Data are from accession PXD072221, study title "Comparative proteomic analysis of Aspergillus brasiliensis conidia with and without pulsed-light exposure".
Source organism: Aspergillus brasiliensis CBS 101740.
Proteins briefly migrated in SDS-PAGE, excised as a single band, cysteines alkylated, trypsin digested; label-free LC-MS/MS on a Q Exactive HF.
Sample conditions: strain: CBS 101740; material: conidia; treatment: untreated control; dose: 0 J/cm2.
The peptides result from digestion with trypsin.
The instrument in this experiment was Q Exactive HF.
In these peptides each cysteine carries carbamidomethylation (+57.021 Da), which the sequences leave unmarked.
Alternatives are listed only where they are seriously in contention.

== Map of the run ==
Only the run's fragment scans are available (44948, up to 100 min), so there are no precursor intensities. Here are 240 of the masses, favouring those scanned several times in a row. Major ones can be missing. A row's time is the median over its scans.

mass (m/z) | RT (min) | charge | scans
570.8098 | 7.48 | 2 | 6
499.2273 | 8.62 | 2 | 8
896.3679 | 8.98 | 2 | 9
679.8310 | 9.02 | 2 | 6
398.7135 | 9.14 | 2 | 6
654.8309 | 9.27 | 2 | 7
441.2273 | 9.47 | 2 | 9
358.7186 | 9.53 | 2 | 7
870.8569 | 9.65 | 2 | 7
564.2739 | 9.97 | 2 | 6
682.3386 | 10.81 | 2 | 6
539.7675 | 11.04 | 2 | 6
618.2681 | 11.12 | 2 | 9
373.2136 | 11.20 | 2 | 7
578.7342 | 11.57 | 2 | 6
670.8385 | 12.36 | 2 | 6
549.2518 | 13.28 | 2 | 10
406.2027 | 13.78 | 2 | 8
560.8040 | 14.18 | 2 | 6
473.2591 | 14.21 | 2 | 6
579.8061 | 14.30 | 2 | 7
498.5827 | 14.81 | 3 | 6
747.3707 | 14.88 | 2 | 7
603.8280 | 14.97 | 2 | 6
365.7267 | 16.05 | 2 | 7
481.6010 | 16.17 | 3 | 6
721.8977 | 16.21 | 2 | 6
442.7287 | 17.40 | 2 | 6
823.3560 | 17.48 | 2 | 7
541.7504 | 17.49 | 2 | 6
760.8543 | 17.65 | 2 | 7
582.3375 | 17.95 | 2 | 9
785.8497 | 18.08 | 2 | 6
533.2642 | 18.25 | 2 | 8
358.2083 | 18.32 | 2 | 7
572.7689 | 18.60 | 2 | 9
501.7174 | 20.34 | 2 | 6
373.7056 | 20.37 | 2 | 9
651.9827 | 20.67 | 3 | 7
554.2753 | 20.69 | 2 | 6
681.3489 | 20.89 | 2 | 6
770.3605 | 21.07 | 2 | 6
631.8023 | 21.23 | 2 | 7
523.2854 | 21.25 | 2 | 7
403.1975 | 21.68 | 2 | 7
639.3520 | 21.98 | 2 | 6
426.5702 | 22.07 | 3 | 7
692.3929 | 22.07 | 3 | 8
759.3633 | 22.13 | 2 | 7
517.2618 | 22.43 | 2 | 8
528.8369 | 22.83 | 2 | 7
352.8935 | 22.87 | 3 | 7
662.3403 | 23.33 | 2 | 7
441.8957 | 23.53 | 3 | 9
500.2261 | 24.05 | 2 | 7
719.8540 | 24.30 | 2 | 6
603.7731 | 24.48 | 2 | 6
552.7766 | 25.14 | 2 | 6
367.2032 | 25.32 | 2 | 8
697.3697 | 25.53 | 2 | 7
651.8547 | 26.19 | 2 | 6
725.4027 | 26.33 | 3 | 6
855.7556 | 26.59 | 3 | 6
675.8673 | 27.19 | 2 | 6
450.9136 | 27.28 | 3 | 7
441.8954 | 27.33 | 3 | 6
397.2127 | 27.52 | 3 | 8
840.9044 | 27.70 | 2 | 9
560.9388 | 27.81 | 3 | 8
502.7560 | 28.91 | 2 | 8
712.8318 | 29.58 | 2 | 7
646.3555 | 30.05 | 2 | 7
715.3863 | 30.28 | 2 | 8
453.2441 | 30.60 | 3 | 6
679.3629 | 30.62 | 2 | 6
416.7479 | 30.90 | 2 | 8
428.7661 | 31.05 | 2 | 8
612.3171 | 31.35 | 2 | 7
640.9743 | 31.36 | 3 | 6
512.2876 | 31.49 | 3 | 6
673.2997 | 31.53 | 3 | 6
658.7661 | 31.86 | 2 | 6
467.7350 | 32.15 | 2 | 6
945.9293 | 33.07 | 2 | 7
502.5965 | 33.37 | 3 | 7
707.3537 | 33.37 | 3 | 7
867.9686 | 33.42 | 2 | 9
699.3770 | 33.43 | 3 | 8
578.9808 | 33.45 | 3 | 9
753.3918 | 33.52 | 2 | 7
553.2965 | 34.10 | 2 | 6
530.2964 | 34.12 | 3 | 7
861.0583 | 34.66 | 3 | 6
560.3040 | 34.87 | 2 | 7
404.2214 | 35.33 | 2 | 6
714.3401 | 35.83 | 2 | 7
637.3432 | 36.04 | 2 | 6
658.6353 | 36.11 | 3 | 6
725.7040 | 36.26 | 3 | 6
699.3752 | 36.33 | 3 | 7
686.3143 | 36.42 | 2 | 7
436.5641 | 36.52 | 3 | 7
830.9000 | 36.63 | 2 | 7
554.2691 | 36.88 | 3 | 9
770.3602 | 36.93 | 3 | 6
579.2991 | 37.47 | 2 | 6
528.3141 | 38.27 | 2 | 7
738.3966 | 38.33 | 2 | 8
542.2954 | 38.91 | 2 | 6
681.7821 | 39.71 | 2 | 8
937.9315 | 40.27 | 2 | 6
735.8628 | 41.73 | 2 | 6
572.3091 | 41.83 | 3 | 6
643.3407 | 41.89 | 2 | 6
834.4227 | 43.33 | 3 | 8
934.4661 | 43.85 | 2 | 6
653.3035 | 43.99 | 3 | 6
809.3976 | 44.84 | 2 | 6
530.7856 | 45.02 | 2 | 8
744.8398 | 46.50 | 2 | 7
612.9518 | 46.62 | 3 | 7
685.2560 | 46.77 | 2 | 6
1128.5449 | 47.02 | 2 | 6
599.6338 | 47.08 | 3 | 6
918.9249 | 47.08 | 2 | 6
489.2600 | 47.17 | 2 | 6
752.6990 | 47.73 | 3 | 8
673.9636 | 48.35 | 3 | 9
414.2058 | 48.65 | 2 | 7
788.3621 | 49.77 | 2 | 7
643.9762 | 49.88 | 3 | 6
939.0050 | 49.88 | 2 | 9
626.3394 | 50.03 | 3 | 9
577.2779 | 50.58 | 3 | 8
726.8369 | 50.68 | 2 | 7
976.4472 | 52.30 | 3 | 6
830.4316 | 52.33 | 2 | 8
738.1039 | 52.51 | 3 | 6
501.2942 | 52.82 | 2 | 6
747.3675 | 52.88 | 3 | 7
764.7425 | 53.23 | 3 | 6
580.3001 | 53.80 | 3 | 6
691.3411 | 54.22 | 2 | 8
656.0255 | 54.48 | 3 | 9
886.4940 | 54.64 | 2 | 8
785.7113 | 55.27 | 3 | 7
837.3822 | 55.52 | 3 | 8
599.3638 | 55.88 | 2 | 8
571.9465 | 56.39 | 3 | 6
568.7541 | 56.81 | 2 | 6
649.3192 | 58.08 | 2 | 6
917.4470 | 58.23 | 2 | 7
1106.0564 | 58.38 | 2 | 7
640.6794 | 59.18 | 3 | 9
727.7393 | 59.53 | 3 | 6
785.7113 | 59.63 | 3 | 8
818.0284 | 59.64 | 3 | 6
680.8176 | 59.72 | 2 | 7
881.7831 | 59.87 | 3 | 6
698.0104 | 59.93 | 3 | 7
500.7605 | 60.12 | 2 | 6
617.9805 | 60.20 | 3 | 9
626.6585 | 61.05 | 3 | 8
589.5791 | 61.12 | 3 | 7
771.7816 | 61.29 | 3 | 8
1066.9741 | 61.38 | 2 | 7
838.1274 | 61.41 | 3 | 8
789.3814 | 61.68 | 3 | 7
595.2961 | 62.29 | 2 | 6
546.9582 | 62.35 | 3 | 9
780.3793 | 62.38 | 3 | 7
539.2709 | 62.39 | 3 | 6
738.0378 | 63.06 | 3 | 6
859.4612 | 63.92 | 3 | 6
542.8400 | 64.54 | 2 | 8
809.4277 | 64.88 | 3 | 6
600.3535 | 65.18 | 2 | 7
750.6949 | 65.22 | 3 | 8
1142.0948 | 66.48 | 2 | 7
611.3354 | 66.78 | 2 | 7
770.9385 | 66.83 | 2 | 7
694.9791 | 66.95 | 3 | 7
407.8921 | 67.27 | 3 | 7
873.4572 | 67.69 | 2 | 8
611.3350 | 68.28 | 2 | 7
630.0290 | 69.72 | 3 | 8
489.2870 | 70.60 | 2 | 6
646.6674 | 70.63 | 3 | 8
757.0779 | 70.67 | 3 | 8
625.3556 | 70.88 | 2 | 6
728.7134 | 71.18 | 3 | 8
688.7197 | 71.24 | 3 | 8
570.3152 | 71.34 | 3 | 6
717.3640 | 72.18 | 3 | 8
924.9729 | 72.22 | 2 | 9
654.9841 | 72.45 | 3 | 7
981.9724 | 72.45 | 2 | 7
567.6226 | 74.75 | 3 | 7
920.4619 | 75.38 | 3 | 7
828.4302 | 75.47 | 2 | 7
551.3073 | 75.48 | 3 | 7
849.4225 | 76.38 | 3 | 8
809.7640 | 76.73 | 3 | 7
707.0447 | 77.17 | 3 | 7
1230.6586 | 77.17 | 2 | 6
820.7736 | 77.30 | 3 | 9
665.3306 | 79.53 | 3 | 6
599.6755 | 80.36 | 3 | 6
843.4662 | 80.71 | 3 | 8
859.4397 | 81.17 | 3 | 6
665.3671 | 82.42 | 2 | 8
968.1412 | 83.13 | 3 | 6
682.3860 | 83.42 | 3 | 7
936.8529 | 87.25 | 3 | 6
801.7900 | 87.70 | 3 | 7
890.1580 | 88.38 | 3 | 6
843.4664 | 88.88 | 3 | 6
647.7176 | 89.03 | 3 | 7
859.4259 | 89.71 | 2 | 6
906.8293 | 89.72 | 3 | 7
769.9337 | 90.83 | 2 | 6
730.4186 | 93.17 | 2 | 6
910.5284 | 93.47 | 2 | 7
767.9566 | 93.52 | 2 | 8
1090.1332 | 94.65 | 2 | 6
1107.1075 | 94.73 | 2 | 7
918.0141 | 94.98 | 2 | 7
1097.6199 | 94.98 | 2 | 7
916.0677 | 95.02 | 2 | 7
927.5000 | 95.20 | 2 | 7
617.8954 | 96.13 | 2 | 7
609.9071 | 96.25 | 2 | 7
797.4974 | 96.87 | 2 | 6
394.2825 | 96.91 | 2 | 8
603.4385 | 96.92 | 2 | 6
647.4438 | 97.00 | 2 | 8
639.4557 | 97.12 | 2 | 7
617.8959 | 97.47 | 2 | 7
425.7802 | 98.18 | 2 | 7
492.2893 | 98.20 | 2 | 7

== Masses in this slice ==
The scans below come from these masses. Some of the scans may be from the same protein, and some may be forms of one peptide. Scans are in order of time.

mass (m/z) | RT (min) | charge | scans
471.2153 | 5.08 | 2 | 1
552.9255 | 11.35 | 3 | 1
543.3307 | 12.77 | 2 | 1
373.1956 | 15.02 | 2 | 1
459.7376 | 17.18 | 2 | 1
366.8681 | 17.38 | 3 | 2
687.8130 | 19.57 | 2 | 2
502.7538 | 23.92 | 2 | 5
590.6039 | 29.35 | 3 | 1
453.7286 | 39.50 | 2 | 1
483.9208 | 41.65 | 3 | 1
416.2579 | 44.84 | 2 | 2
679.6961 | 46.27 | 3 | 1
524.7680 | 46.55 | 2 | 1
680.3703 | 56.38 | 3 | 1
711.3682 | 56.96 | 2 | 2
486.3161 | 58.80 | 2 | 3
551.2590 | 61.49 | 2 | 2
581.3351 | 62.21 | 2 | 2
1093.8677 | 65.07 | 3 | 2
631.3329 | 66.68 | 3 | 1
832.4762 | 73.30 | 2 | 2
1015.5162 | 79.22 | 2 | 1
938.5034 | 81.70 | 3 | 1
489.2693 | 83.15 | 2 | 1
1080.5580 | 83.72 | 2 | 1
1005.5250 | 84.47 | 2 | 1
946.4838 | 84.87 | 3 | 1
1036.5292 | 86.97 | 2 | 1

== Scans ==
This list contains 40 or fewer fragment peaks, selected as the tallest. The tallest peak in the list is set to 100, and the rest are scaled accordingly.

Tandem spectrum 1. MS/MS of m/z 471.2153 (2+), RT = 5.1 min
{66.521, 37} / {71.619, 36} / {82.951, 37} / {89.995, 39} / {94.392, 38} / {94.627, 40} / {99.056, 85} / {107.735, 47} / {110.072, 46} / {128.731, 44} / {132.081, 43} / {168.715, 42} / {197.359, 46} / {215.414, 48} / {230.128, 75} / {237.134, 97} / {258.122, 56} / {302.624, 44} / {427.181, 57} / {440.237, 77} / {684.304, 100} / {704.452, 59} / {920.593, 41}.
Marked peaks: no ion series assigned
Peptide: no reliable match

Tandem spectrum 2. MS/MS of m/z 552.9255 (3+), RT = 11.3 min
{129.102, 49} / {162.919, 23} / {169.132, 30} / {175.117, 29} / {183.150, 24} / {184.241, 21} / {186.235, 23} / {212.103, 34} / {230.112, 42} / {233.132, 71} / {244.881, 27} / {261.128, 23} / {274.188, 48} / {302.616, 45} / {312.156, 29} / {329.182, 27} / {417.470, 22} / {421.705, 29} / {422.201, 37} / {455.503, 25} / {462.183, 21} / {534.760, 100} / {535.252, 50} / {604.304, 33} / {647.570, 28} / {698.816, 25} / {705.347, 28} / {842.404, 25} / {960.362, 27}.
Marked peaks: 175.117 is y1 | 274.188 is y2 | 604.304 is y6 | 705.347 is y7 | 842.404 is y8 | 421.705 is y8^2 | 534.760 is y10^2 | 698.816 is y13^2 | 261.128 is b2 | 233.132 is a2
Peptide: M(ox)LAQEPEHTSGGEVR, probability 99%
From: Cupin type-1 domain-containing protein (ASPBRDRAFT_132814, A0A1L9U9W3)

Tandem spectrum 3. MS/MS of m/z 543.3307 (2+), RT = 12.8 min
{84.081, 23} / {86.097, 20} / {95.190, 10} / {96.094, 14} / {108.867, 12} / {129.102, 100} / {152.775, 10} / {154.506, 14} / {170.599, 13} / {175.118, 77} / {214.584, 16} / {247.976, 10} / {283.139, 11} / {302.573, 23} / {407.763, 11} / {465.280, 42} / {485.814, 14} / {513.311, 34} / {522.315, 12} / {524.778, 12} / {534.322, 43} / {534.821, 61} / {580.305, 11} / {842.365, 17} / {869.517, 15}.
Marked peaks: no ion series assigned
Peptide: not identified

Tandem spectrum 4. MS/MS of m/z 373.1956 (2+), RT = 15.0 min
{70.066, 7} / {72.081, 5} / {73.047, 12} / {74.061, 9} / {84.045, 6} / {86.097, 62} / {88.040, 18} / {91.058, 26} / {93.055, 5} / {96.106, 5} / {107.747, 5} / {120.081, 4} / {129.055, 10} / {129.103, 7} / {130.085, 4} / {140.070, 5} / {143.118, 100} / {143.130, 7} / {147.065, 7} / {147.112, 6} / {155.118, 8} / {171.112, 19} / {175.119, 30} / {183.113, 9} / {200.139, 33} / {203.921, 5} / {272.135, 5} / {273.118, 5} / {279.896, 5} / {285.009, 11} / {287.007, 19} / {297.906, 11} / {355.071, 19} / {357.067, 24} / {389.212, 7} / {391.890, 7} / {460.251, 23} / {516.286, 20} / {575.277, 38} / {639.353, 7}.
Marked peaks: 175.119 is y1 | 389.212 is y3 | 460.251 is y4 | 575.277 is y5 | 171.112 is b2 | 272.135 is y2-H2O | 273.118 is y2-NH3 | 143.118 is a2 | 72.081 is immonium V | 86.097 is immonium L/I | 88.040 is immonium D
Peptide: GLDAVDR, probability 65%
From: CipC-like antibiotic response protein (ASPBRDRAFT_195167, A0A1L9ULB4), if the peptide is right

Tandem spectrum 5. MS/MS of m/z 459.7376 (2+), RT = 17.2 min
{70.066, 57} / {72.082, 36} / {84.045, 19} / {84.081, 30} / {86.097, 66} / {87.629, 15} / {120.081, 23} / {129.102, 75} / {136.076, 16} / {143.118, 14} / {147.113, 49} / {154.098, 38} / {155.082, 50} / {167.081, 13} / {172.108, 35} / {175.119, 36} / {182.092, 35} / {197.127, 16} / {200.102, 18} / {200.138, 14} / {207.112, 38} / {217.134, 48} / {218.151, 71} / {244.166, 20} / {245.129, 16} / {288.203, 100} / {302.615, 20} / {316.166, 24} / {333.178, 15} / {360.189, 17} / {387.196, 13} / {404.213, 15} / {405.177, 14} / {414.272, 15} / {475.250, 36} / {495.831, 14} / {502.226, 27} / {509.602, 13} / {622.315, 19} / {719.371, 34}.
Marked peaks: 147.113 is y1 | 218.151 is y2 | 333.178 is y3 | 404.213 is y4 | 475.250 is y5 | 622.315 is y6 | 719.371 is y7 | 360.189 is y7^2 | 200.102 is b2 | 129.102 is y1-H2O | 200.138 is y2-H2O | 387.196 is y8-NH3^2 | 182.092 is b2-H2O | 172.108 is a2 | 316.166 is internal APF | 405.177 is internal FAAD | 502.226 is internal PFAAD | 70.066 is immonium P | 84.045 is immonium Q-NH3 | 84.081 is immonium K-NH3 | 120.081 is immonium F
Peptide: QAPFAADAK, probability 99%
From: Probable endonuclease LCL3 (ASPBRDRAFT_124683, A0A1L9ULF2)

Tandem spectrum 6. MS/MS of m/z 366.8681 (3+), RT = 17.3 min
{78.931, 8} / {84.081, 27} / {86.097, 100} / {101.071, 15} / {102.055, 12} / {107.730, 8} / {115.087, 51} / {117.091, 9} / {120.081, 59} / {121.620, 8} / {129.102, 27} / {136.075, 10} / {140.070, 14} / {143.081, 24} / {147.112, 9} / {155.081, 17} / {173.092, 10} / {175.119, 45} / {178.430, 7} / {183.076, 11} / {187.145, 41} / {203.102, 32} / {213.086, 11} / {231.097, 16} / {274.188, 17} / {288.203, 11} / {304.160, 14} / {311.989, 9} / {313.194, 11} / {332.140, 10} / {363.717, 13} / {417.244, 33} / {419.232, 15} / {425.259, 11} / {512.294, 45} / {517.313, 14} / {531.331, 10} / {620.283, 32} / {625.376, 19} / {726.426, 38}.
Marked peaks: 175.119 is y1 | 288.203 is y2 | 425.259 is y3 | 512.294 is y4 | 625.376 is y5 | 313.194 is y5^2 | 726.426 is y6 | 363.717 is y6^2 | 143.081 is b2 | 419.232 is y7-H2O^2 | 115.087 is a2 | 155.081 is internal AT-H2O | 173.092 is internal AT | 203.102 is internal TE-CO | 213.086 is internal TE-H2O | 231.097 is internal TE | 86.097 is immonium L/I | 102.055 is immonium E
Peptide: AATETLSHLR, probability 99%
From: Probable endonuclease LCL3 (ASPBRDRAFT_124683, A0A1L9ULF2)

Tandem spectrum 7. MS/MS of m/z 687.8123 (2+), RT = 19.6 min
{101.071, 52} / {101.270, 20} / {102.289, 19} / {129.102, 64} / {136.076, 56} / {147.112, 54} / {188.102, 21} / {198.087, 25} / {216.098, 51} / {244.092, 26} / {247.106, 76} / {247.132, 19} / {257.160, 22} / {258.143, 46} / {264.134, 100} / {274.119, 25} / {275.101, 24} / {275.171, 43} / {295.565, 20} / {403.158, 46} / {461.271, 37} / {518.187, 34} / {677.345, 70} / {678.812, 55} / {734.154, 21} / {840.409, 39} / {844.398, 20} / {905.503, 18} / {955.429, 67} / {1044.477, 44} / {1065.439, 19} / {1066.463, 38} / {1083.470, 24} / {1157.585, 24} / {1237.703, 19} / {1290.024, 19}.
Marked peaks: 147.112 is y1 | 275.171 is y2 | 461.271 is y4 | 677.345 is y6 | 840.409 is y7 | 955.429 is y8 | 129.102 is y1-H2O | 257.160 is y2-H2O | 258.143 is y2-NH3 | 1066.463 is y9-NH3 | 274.119 is b2-H2O | 275.101 is b2-NH3 | 403.158 is b3-NH3 | 518.187 is b4-NH3 | 101.071 is a1 | 264.134 is a2 | 678.812 is parent-H2O^2 | 216.098 is internal QD-CO | 244.092 is internal QD | 136.076 is immonium Y
Peptide: QYQDYSESVQK, probability 99%
From: Probable endonuclease LCL3 (ASPBRDRAFT_124683, A0A1L9ULF2)

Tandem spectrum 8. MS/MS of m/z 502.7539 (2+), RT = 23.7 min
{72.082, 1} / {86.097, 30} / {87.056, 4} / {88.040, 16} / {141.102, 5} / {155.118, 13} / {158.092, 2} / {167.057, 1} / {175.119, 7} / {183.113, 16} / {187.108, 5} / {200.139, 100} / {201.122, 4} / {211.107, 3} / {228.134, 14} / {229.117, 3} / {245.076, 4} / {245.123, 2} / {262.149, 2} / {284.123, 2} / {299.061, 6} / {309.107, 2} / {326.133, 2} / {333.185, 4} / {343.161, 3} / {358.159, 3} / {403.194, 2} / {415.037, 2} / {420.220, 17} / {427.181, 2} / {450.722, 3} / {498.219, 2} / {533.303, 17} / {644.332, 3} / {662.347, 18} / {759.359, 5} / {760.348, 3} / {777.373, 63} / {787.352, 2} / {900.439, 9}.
Marked peaks: 175.119 is y1 | 262.149 is y2 | 333.185 is y3 | 420.220 is y4 | 533.303 is y5 | 662.347 is y6 | 777.373 is y7 | 228.134 is b2 | 343.161 is b3 | 158.092 is y1-NH3 | 245.123 is y2-NH3 | 403.194 is y4-NH3 | 644.332 is y6-H2O | 759.359 is y7-H2O | 760.348 is y7-NH3 | 211.107 is b2-NH3 | 326.133 is b3-NH3 | 87.056 is a1 | 200.139 is a2 | 183.113 is internal LS-H2O | 201.122 is internal LS | 229.117 is internal ID | 245.076 is internal DE | 358.159 is internal IDE | 86.097 is immonium L/I | 88.040 is immonium D
Peptide: NIDELSASR, probability 99%
From: Uncharacterized protein (ASPBRDRAFT_179032, A0A1L9UH85)

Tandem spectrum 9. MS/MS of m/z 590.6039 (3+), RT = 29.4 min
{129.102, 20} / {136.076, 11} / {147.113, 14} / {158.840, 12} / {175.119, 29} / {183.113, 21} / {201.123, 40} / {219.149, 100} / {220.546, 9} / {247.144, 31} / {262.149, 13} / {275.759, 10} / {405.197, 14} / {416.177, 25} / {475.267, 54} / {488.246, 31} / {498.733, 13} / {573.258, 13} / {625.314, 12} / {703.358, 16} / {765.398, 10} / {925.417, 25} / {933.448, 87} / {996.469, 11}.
Marked peaks: 175.119 is y1 | 262.149 is y2 | 488.246 is y4 | 625.314 is y5 | 925.417 is y8 | 996.469 is y9 | 498.733 is y9^2 | 201.123 is a2 | 136.076 is immonium Y
Peptide: EVGGNGPYAGGWHPESR, probability 90%
From: NADH dehydrogenase [ubiquinone] flavoprotein 1, mitochondrial (ASPBRDRAFT_43883, A0A1L9UHB0)

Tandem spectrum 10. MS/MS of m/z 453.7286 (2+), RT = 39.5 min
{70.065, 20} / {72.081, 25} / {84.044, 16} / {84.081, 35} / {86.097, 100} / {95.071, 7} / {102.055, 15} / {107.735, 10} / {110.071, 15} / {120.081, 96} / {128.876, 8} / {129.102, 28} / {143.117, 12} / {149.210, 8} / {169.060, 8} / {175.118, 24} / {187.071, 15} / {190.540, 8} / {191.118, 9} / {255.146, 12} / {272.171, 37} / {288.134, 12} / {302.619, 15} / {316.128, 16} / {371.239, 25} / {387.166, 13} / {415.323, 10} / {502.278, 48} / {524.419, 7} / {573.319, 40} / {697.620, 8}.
Marked peaks: 175.118 is y1 | 272.171 is y2 | 371.239 is y3 | 502.278 is y4 | 573.319 is y5 | 187.071 is b2 | 255.146 is y2-NH3 | 169.060 is b2-H2O | 316.128 is b3-H2O | 387.166 is b4-H2O | 102.055 is a1 | 70.065 is immonium P | 72.081 is immonium V | 84.044 is immonium E-H2O | 120.081 is immonium F
Peptide: EGFAMVPR, probability 99%
From: Probable endonuclease LCL3 (ASPBRDRAFT_124683, A0A1L9ULF2)

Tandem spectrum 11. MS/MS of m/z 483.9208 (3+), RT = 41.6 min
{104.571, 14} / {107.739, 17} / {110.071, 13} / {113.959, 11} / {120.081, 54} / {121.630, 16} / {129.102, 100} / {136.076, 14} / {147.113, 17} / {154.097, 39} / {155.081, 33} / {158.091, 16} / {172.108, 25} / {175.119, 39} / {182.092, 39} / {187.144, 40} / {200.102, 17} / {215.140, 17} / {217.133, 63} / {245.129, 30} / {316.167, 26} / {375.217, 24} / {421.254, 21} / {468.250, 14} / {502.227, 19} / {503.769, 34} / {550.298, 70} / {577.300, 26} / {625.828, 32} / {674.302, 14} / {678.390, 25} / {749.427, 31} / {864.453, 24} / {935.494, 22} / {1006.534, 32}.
Compared with scan 5, this peptide measures about 531.28 Da heavier. Recurring here: scan 5's b2. Shifted by that mass: that scan's y1 to 678.390 (y5 here), y2 to 749.427 (y6 here), y3 to 864.453 (y7 here), y4 to 935.494 (y8 here), y5 to 1006.534 (y9 here).
Marked peaks: 175.119 is y1 | 421.254 is y3 | 550.298 is y4 | 678.390 is y5 | 749.427 is y6 | 375.217 is y6^2 | 864.453 is y7 | 935.494 is y8 | 468.250 is y8^2 | 1006.534 is y9 | 503.769 is y9^2 | 577.300 is y10^2 | 625.828 is y11^2 | 200.102 is b2 | 158.091 is y1-NH3 | 182.092 is b2-H2O | 172.108 is a2 | 217.133 is internal PF-CO | 245.129 is internal PF | 316.167 is internal APF | 502.227 is internal PFAAD | 120.081 is immonium F
Peptide: QAPFAADAKEFVR, probability 99%
From: Probable endonuclease LCL3 (ASPBRDRAFT_124683, A0A1L9ULF2)

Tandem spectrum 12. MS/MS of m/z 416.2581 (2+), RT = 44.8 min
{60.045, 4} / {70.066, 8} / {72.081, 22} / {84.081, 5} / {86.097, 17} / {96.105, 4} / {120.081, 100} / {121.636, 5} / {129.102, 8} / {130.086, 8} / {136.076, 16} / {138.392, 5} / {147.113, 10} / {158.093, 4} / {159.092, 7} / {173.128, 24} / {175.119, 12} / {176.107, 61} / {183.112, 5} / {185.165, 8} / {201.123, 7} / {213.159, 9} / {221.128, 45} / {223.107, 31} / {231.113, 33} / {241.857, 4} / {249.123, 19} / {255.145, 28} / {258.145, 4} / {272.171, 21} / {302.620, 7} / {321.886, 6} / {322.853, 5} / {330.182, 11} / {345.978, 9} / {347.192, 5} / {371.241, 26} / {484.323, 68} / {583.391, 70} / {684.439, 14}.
Marked peaks: 175.119 is y1 | 272.171 is y2 | 371.241 is y3 | 484.323 is y4 | 583.391 is y5 | 684.439 is y6 | 249.123 is b2 | 158.093 is y1-NH3 | 255.145 is y2-NH3 | 231.113 is b2-H2O | 330.182 is b3-H2O | 221.128 is a2 | 173.128 is internal TV-CO | 183.112 is internal TV-H2O | 185.165 is internal VL-CO | 201.123 is internal TV | 213.159 is internal VL | 70.066 is immonium P | 72.081 is immonium V | 86.097 is immonium L/I | 120.081 is immonium F
Peptide: FTVLVPR, probability 99%
From: Probable endonuclease LCL3 (ASPBRDRAFT_124683, A0A1L9ULF2)

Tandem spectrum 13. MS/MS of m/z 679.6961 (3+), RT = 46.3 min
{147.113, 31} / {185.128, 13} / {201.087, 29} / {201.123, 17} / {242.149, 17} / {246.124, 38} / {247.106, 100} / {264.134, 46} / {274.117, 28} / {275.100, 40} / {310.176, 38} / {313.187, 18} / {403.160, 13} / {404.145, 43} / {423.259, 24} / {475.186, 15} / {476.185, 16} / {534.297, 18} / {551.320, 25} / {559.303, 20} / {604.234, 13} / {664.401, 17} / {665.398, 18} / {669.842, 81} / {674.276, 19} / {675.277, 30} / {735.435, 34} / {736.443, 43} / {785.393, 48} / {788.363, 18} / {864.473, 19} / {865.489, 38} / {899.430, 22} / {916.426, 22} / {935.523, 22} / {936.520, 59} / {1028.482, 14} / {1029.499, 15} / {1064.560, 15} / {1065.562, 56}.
Marked peaks: 185.128 is b2
Peptide: ALVDEWKDKHLEGIVER, probability 45% / ALGAPIERPKSFSTEAYAK selected as M+1, probability 10%
From: Probable endonuclease LCL3 (ASPBRDRAFT_124683, A0A1L9ULF2), if the peptide is right
Another precursor seems to contribute: QYEAEAIQLYK/2 at m/z 678.35, with 147.113 is y1 | 310.176 is y2 | 423.259 is y3 | 551.320 is y4 | 664.401 is y5 | 735.435 is y6 | 935.523 is y8 | 1064.560 is y9

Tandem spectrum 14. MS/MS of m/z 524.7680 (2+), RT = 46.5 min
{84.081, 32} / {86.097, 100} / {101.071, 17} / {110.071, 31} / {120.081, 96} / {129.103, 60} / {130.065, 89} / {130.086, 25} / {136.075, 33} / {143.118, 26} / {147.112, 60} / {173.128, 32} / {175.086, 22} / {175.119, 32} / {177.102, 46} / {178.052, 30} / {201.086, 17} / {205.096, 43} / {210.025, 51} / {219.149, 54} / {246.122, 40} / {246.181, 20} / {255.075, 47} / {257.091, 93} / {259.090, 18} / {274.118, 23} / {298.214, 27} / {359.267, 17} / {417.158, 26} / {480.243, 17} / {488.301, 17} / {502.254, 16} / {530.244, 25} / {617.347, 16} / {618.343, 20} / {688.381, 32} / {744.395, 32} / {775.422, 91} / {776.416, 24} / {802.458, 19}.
Marked peaks: no ion series assigned
Peptide: no reliable match

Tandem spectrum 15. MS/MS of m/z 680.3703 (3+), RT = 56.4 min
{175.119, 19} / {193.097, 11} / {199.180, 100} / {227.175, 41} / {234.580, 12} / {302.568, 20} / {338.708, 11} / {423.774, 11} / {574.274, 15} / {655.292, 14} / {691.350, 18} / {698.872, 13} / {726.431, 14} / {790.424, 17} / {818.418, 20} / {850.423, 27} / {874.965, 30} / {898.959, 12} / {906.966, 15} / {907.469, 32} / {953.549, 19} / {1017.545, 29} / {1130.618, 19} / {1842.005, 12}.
Marked peaks: 175.119 is y1 | 691.350 is y7 | 790.424 is y8 | 1017.545 is y10 | 698.872 is y13^2 | 850.423 is y16^2 | 906.966 is y17^2 | 227.175 is b2 | 953.549 is y10-CH4SO | 874.965 is y17-CH4SO^2 | 199.180 is a2 | 907.469 is y17^2+i
Peptide: LLLSSEEHLQVVAAM(ox)AGVR, probability 90%
From: Probable endonuclease LCL3 (ASPBRDRAFT_124683, A0A1L9ULF2)

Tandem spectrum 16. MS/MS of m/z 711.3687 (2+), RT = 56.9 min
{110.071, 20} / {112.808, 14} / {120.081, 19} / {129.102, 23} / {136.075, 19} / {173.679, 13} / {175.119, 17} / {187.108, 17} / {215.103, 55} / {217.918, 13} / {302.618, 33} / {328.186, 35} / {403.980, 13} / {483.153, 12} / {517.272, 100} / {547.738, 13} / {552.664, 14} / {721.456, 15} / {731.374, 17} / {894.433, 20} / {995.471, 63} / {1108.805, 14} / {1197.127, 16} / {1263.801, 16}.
Marked peaks: 175.119 is y1 | 517.272 is y5 | 731.374 is y7 | 894.433 is y8 | 995.471 is y9 | 215.103 is b2 | 328.186 is b3 | 187.108 is a2 | 136.075 is immonium Y
Peptide: DVIVTYVDPTSGR, probability 99%
From: Probable endonuclease LCL3 (ASPBRDRAFT_124683, A0A1L9ULF2)

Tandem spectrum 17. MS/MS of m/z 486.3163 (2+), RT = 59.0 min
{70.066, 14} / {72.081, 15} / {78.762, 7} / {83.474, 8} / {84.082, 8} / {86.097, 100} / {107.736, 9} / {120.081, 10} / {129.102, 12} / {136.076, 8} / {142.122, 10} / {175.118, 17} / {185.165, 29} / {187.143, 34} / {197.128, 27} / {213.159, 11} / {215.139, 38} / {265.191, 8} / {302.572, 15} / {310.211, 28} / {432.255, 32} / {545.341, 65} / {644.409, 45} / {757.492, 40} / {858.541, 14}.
Marked peaks: 175.118 is y1 | 432.255 is y4 | 545.341 is y5 | 644.409 is y6 | 757.492 is y7 | 858.541 is y8 | 215.139 is b2 | 197.128 is b2-H2O | 310.211 is b3-H2O | 187.143 is a2 | 185.165 is internal LV-CO | 213.159 is internal LV | 72.081 is immonium V | 86.097 is immonium L/I
Peptide: LTLVLSGIR, probability 99%
From: Probable endonuclease LCL3 (ASPBRDRAFT_124683, A0A1L9ULF2)

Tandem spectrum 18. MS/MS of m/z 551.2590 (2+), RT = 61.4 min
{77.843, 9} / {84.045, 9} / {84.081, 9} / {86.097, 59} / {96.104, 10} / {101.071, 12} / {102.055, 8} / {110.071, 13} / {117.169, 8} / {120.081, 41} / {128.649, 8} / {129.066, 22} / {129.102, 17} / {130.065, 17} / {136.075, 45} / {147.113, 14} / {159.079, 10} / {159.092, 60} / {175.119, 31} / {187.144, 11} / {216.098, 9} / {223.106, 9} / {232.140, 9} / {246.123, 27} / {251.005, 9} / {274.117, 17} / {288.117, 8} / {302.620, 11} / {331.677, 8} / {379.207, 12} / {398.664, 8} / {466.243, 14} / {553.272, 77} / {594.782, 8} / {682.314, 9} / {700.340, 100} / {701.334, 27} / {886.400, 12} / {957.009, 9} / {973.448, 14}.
Marked peaks: 175.119 is y1 | 232.140 is y2 | 379.207 is y3 | 466.243 is y4 | 553.272 is y5 | 700.340 is y6 | 973.448 is y8 | 129.066 is b2 | 216.098 is b3 | 101.071 is a2 | 246.123 is internal SW-CO | 274.117 is internal SW | 120.081 is immonium F | 159.092 is immonium W
Peptide: GASWFSSFGR, probability 99%
From: NADH dehydrogenase [ubiquinone] flavoprotein 1, mitochondrial (ASPBRDRAFT_43883, A0A1L9UHB0)

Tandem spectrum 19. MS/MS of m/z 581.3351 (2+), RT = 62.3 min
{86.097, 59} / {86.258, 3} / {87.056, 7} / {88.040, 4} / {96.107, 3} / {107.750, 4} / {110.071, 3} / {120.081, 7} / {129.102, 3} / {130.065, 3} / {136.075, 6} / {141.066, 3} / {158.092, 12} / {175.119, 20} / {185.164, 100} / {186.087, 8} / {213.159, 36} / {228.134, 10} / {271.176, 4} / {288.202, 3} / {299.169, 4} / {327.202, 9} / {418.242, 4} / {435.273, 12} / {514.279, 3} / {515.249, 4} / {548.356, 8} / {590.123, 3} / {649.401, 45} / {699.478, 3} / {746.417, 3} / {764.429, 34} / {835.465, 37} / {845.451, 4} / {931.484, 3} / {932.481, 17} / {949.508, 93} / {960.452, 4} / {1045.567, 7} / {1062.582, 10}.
Marked peaks: 175.119 is y1 | 288.202 is y2 | 435.273 is y3 | 548.356 is y4 | 649.401 is y5 | 764.429 is y6 | 835.465 is y7 | 949.508 is y8 | 1062.582 is y9 | 213.159 is b2 | 327.202 is b3 | 158.092 is y1-NH3 | 271.176 is y2-NH3 | 746.417 is y6-H2O | 932.481 is y8-NH3 | 1045.567 is y9-NH3 | 185.164 is a2 | 186.087 is internal NA | 228.134 is internal LN | 299.169 is internal LNA | 86.097 is immonium L/I | 87.056 is immonium N | 88.040 is immonium D | 120.081 is immonium F
Peptide: VLNADTLFIR, probability 99%
From: Probable endonuclease LCL3 (ASPBRDRAFT_124683, A0A1L9ULF2)

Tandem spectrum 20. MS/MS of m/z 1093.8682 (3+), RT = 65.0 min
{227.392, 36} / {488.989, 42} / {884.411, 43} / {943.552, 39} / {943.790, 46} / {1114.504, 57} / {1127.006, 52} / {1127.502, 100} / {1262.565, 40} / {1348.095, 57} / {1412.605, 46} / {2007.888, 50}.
Marked peaks: 884.411 is y7 | 1114.504 is y9 | 1127.006 is y20^2 | 1262.565 is y23^2 | 1127.502 is y20^2+i
Peptide: VLLEEGLATVHAYSAEQSGHATEYFAAEQR selected as M+2, probability 60%
From: Probable endonuclease LCL3 (ASPBRDRAFT_124683, A0A1L9ULF2), if the peptide is right

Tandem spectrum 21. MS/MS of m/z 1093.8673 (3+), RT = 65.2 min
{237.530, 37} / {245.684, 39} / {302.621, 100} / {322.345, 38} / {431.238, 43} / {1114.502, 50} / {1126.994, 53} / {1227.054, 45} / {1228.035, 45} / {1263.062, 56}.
Marked peaks: 1114.502 is y9 | 1126.994 is y20^2 | 1227.054 is y22^2
Peptide: VLLEEGLATVHAYSAEQSGHATEYFAAEQR selected as M+2, probability 60%
From: Probable endonuclease LCL3 (ASPBRDRAFT_124683, A0A1L9ULF2), if the peptide is right

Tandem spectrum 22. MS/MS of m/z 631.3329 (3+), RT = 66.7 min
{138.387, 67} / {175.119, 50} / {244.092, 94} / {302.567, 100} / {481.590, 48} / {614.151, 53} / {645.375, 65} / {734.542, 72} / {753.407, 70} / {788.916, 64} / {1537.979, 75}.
Marked peaks: 175.119 is y1 | 645.375 is y10^2 | 753.407 is y12^2 | 788.916 is y13^2 | 244.092 is b3
Peptide: ADGAATDYFLPLDRPLR selected as M+1, probability 90%
From: Pro-apoptotic serine protease NMA111 (ASPBRDRAFT_148954, A0A1L9UP12)

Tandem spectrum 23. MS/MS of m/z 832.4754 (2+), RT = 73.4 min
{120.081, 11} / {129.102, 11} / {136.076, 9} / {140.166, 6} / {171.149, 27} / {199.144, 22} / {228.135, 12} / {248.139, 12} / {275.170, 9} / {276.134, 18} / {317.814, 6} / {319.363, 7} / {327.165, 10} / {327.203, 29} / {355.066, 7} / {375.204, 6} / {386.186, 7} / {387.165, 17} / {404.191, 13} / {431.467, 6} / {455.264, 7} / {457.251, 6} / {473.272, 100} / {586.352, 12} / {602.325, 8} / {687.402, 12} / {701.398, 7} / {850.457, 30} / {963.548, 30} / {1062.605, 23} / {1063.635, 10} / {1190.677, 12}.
Marked peaks: 275.170 is y3 | 473.272 is y5 | 586.352 is y6 | 687.402 is y7 | 850.457 is y8 | 963.548 is y9 | 1062.605 is y10 | 1190.677 is y11 | 199.144 is b2 | 327.203 is b3 | 602.325 is b5 | 701.398 is b6 | 129.102 is y1-H2O | 455.264 is y5-H2O | 171.149 is a2 | 228.135 is internal VQ | 248.139 is internal QF-CO | 276.134 is internal QF | 327.165 is internal PTGA | 375.204 is internal VQF | 404.191 is internal QFQ | 120.081 is immonium F | 136.076 is immonium Y
Peptide: VVQFQVLYTIPTGAK, probability 99%
From: Probable endonuclease LCL3 (ASPBRDRAFT_124683, A0A1L9ULF2)

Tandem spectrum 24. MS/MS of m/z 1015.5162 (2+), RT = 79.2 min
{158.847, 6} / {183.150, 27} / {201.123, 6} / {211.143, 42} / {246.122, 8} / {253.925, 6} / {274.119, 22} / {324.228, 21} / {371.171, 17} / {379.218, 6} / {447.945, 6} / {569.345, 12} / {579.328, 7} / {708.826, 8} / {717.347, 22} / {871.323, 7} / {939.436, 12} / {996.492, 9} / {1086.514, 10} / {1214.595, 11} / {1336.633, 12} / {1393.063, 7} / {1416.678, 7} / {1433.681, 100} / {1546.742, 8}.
Marked peaks: 996.492 is y9 | 1336.633 is y12 | 1433.681 is y13 | 717.347 is y13^2 | 274.119 is b2 | 371.171 is b3 | 1416.678 is y13-NH3 | 708.826 is y13-NH3^2 | 579.328 is b5-H2O | 246.122 is a2 | 183.150 is internal PI-CO | 201.123 is internal SL | 211.143 is internal PI | 324.228 is internal PIL
Peptide: SWPILPPQDTSLAEFKNS, probability 90%
From: Uncharacterized protein (ASPBRDRAFT_179032, A0A1L9UH85)

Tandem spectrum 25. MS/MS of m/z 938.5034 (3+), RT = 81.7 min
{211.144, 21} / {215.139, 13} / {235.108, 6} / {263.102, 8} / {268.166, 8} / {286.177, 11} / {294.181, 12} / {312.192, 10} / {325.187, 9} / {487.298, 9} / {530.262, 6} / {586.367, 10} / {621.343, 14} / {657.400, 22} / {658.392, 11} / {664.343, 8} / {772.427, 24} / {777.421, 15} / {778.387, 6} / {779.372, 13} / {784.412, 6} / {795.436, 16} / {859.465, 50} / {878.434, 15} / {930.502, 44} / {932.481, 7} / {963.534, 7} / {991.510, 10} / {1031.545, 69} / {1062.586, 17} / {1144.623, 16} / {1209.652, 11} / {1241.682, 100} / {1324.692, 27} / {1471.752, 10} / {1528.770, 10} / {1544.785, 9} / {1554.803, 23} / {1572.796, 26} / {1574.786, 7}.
Marked peaks: 487.298 is y4 | 586.367 is y5 | 657.400 is y6 | 772.427 is y7 | 859.465 is y8 | 930.502 is y9 | 1031.545 is y10 | 1144.623 is y11 | 1241.682 is y12 | 621.343 is y12^2 | 286.177 is b3 | 795.436 is b8 | 963.534 is b10 | 1062.586 is b11 | 1209.652 is b12 | 1324.692 is b13 | 1471.752 is b14 | 1572.796 is b15 | 268.166 is b3-H2O | 777.421 is b8-H2O | 1554.803 is b15-H2O | 932.481 is parent-H2O^3 | 211.144 is internal PL | 215.139 is internal LT | 235.108 is internal FD-CO | 263.102 is internal FD | 294.181 is internal TPL-H2O | 312.192 is internal TPL | 530.262 is internal PAVFD
Peptide: ALTSALTHPAVFDFTPLTASDAVQALR, probability 99%
From: Eukaryotic translation initiation factor 3 subunit M (ASPBRDRAFT_48622, A0A1L9U4R6)

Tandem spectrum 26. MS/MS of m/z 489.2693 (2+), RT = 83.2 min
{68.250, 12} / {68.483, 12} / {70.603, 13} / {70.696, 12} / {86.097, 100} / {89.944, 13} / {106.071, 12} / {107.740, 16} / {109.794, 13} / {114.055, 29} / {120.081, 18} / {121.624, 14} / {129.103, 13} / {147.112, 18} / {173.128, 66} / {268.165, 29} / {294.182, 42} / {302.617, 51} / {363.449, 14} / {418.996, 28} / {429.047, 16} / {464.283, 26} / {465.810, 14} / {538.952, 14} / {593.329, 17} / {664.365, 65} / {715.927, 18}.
Marked peaks: 147.112 is y1 | 294.182 is y2 | 464.283 is y4 | 593.329 is y5 | 664.365 is y6 | 114.055 is b1 | 129.103 is y1-H2O | 86.097 is immonium L/I | 120.081 is immonium F
Peptide: (ac)-ASIAEGLFK, probability 99%
From: Pre-mRNA-processing protein 45 (ASPBRDRAFT_157288, A0A1L9UCL8)

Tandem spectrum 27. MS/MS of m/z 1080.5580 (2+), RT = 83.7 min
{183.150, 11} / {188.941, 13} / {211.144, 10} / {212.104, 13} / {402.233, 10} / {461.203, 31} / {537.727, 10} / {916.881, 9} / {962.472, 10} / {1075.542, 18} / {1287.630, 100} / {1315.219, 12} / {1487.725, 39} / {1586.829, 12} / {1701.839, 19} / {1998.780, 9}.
Marked peaks: 962.472 is y8 | 1075.542 is y9 | 1287.630 is y11 | 1487.725 is y13 | 1586.829 is y14 | 1701.839 is y15 | 211.144 is b2 | 183.150 is a2 | 461.203 is internal PTFD
Peptide: LPTFDVSLPDISVQEGWTR, probability 90%
From: Probable endonuclease LCL3 (ASPBRDRAFT_124683, A0A1L9ULF2)

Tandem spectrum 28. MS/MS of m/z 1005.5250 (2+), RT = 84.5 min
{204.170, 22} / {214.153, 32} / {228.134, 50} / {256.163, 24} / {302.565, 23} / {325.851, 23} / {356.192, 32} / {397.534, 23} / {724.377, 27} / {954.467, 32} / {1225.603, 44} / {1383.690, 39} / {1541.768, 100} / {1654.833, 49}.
Marked peaks: 724.377 is y6 | 954.467 is y8 | 1225.603 is y11 | 1383.690 is y13 | 1541.768 is y15 | 1654.833 is y16 | 228.134 is b2 | 356.192 is b3
Peptide: VQQIGTGTSALTELMSAFR, probability 90%
From: Probable endonuclease LCL3 (ASPBRDRAFT_124683, A0A1L9ULF2)

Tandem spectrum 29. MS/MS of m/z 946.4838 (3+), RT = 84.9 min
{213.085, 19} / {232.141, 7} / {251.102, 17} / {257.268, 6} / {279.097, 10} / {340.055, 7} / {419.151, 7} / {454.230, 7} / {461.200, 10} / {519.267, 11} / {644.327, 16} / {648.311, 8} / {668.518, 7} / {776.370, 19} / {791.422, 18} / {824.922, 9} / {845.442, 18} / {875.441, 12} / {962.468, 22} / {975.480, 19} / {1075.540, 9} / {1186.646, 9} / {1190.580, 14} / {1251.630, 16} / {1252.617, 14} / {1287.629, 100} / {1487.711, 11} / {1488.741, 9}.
Against scan 27, the neutral mass is about 677.33 Da heavier. Shared peaks include that scan's y8, y9 and y11.
Marked peaks: 519.267 is y4 | 648.311 is y5 | 776.370 is y6 | 875.441 is y7 | 962.468 is y8 | 1075.540 is y9 | 1190.580 is y10 | 1287.629 is y11 | 644.327 is y11^2 | 975.480 is y17^2 | 279.097 is b2 | 791.422 is b7 | 1251.630 is b11 | 419.151 is b4-H2O | 251.102 is a2 | 213.085 is internal PD | 461.200 is internal PTFD
Peptide: DYGTIKLPTFDVSLPDISVQEGWTR, probability 99%
From: Probable endonuclease LCL3 (ASPBRDRAFT_124683, A0A1L9ULF2)

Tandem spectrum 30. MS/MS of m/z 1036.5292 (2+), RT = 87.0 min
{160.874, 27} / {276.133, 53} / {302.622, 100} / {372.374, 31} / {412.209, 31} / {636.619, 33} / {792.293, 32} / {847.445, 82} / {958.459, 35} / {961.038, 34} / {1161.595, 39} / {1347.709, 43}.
Marked peaks: 847.445 is y7 | 1161.595 is y11 | 1347.709 is y12 | 276.133 is b3
Peptide: GAFVFTTWSGGLPIDDFIK selected as M+1, probability 60%
From: SnoaL-like domain-containing protein (ASPBRDRAFT_34423, A0A1L9U612), if the peptide is right

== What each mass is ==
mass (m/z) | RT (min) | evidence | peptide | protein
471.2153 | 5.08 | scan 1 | unassigned | -
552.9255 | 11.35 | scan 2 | M(ox)LAQEPEHTSGGEVR | Cupin type-1 domain-containing protein (A0A1L9U9W3)
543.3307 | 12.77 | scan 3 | unassigned | -
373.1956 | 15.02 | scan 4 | GLDAVDR (uncertain) | CipC-like antibiotic response protein (A0A1L9ULB4), if the peptide is right
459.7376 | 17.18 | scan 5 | QAPFAADAK | Probable endonuclease LCL3 (A0A1L9ULF2)
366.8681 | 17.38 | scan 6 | AATETLSHLR | Probable endonuclease LCL3 (A0A1L9ULF2)
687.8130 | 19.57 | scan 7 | QYQDYSESVQK | Probable endonuclease LCL3 (A0A1L9ULF2)
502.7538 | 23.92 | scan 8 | NIDELSASR | Uncharacterized protein (A0A1L9UH85)
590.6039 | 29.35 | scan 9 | EVGGNGPYAGGWHPESR | NADH dehydrogenase [ubiquinone] flavoprotein 1, mitochondrial (A0A1L9UHB0)
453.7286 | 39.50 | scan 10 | EGFAMVPR | Probable endonuclease LCL3 (A0A1L9ULF2)
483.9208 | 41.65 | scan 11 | QAPFAADAKEFVR | Probable endonuclease LCL3 (A0A1L9ULF2)
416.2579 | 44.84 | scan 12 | FTVLVPR | Probable endonuclease LCL3 (A0A1L9ULF2)
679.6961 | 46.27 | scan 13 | ALVDEWKDKHLEGIVER (only a guess) | Probable endonuclease LCL3 (A0A1L9ULF2), if the peptide is right
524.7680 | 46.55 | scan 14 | unassigned | -
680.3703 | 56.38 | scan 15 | LLLSSEEHLQVVAAM(ox)AGVR | Probable endonuclease LCL3 (A0A1L9ULF2)
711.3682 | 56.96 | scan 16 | DVIVTYVDPTSGR | Probable endonuclease LCL3 (A0A1L9ULF2)
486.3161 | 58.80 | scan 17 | LTLVLSGIR | Probable endonuclease LCL3 (A0A1L9ULF2)
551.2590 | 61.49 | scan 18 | GASWFSSFGR | NADH dehydrogenase [ubiquinone] flavoprotein 1, mitochondrial (A0A1L9UHB0)
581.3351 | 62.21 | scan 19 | VLNADTLFIR | Probable endonuclease LCL3 (A0A1L9ULF2)
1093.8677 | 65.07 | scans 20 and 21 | VLLEEGLATVHAYSAEQSGHATEYFAAEQR selected as M+2 (uncertain) | Probable endonuclease LCL3 (A0A1L9ULF2), if the peptide is right
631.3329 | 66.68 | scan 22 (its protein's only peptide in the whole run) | ADGAATDYFLPLDRPLR selected as M+1 | Pro-apoptotic serine protease NMA111 (A0A1L9UP12) (rests on one peptide)
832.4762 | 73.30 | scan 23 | VVQFQVLYTIPTGAK | Probable endonuclease LCL3 (A0A1L9ULF2)
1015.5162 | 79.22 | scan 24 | SWPILPPQDTSLAEFKNS | Uncharacterized protein (A0A1L9UH85)
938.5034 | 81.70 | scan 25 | ALTSALTHPAVFDFTPLTASDAVQALR | Eukaryotic translation initiation factor 3 subunit M (A0A1L9U4R6)
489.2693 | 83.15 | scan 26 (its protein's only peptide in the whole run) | (ac)-ASIAEGLFK | Pre-mRNA-processing protein 45 (A0A1L9UCL8) (rests on one peptide)
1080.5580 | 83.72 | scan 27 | LPTFDVSLPDISVQEGWTR | Probable endonuclease LCL3 (A0A1L9ULF2)
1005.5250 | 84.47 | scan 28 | VQQIGTGTSALTELMSAFR | Probable endonuclease LCL3 (A0A1L9ULF2)
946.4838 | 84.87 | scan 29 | DYGTIKLPTFDVSLPDISVQEGWTR | Probable endonuclease LCL3 (A0A1L9ULF2)
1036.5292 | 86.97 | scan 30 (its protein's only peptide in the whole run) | GAFVFTTWSGGLPIDDFIK selected as M+1 (uncertain) | SnoaL-like domain-containing protein (A0A1L9U612), if the peptide is right (rests on one peptide)

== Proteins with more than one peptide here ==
- Scans 5, 6, 7, 10, 11, 12, 15, 16, 17, 19, 23, 27, 28 and 29: 14 peptides of Probable endonuclease LCL3 (ASPBRDRAFT_124683, A0A1L9ULF2). These scans cover residues 64-78, 80-104, 187-205, 328-337, 361-373, 463-473, 500-506, 511-519, 652-664, 667-685, 837-844 and 852-861 of its 883 residues. Scans 13, 20 and 21 may belong here too.
- Scans 8 and 24: 2 peptides of Uncharacterized protein (ASPBRDRAFT_179032, A0A1L9UH85). These scans cover residues 101-109 and 124-141 of its 141 residues.
- Scans 9 and 18: 2 peptides of NADH dehydrogenase [ubiquinone] flavoprotein 1, mitochondrial (ASPBRDRAFT_43883, A0A1L9UHB0). These scans cover residues 272-281 and 470-486 of its 496 residues.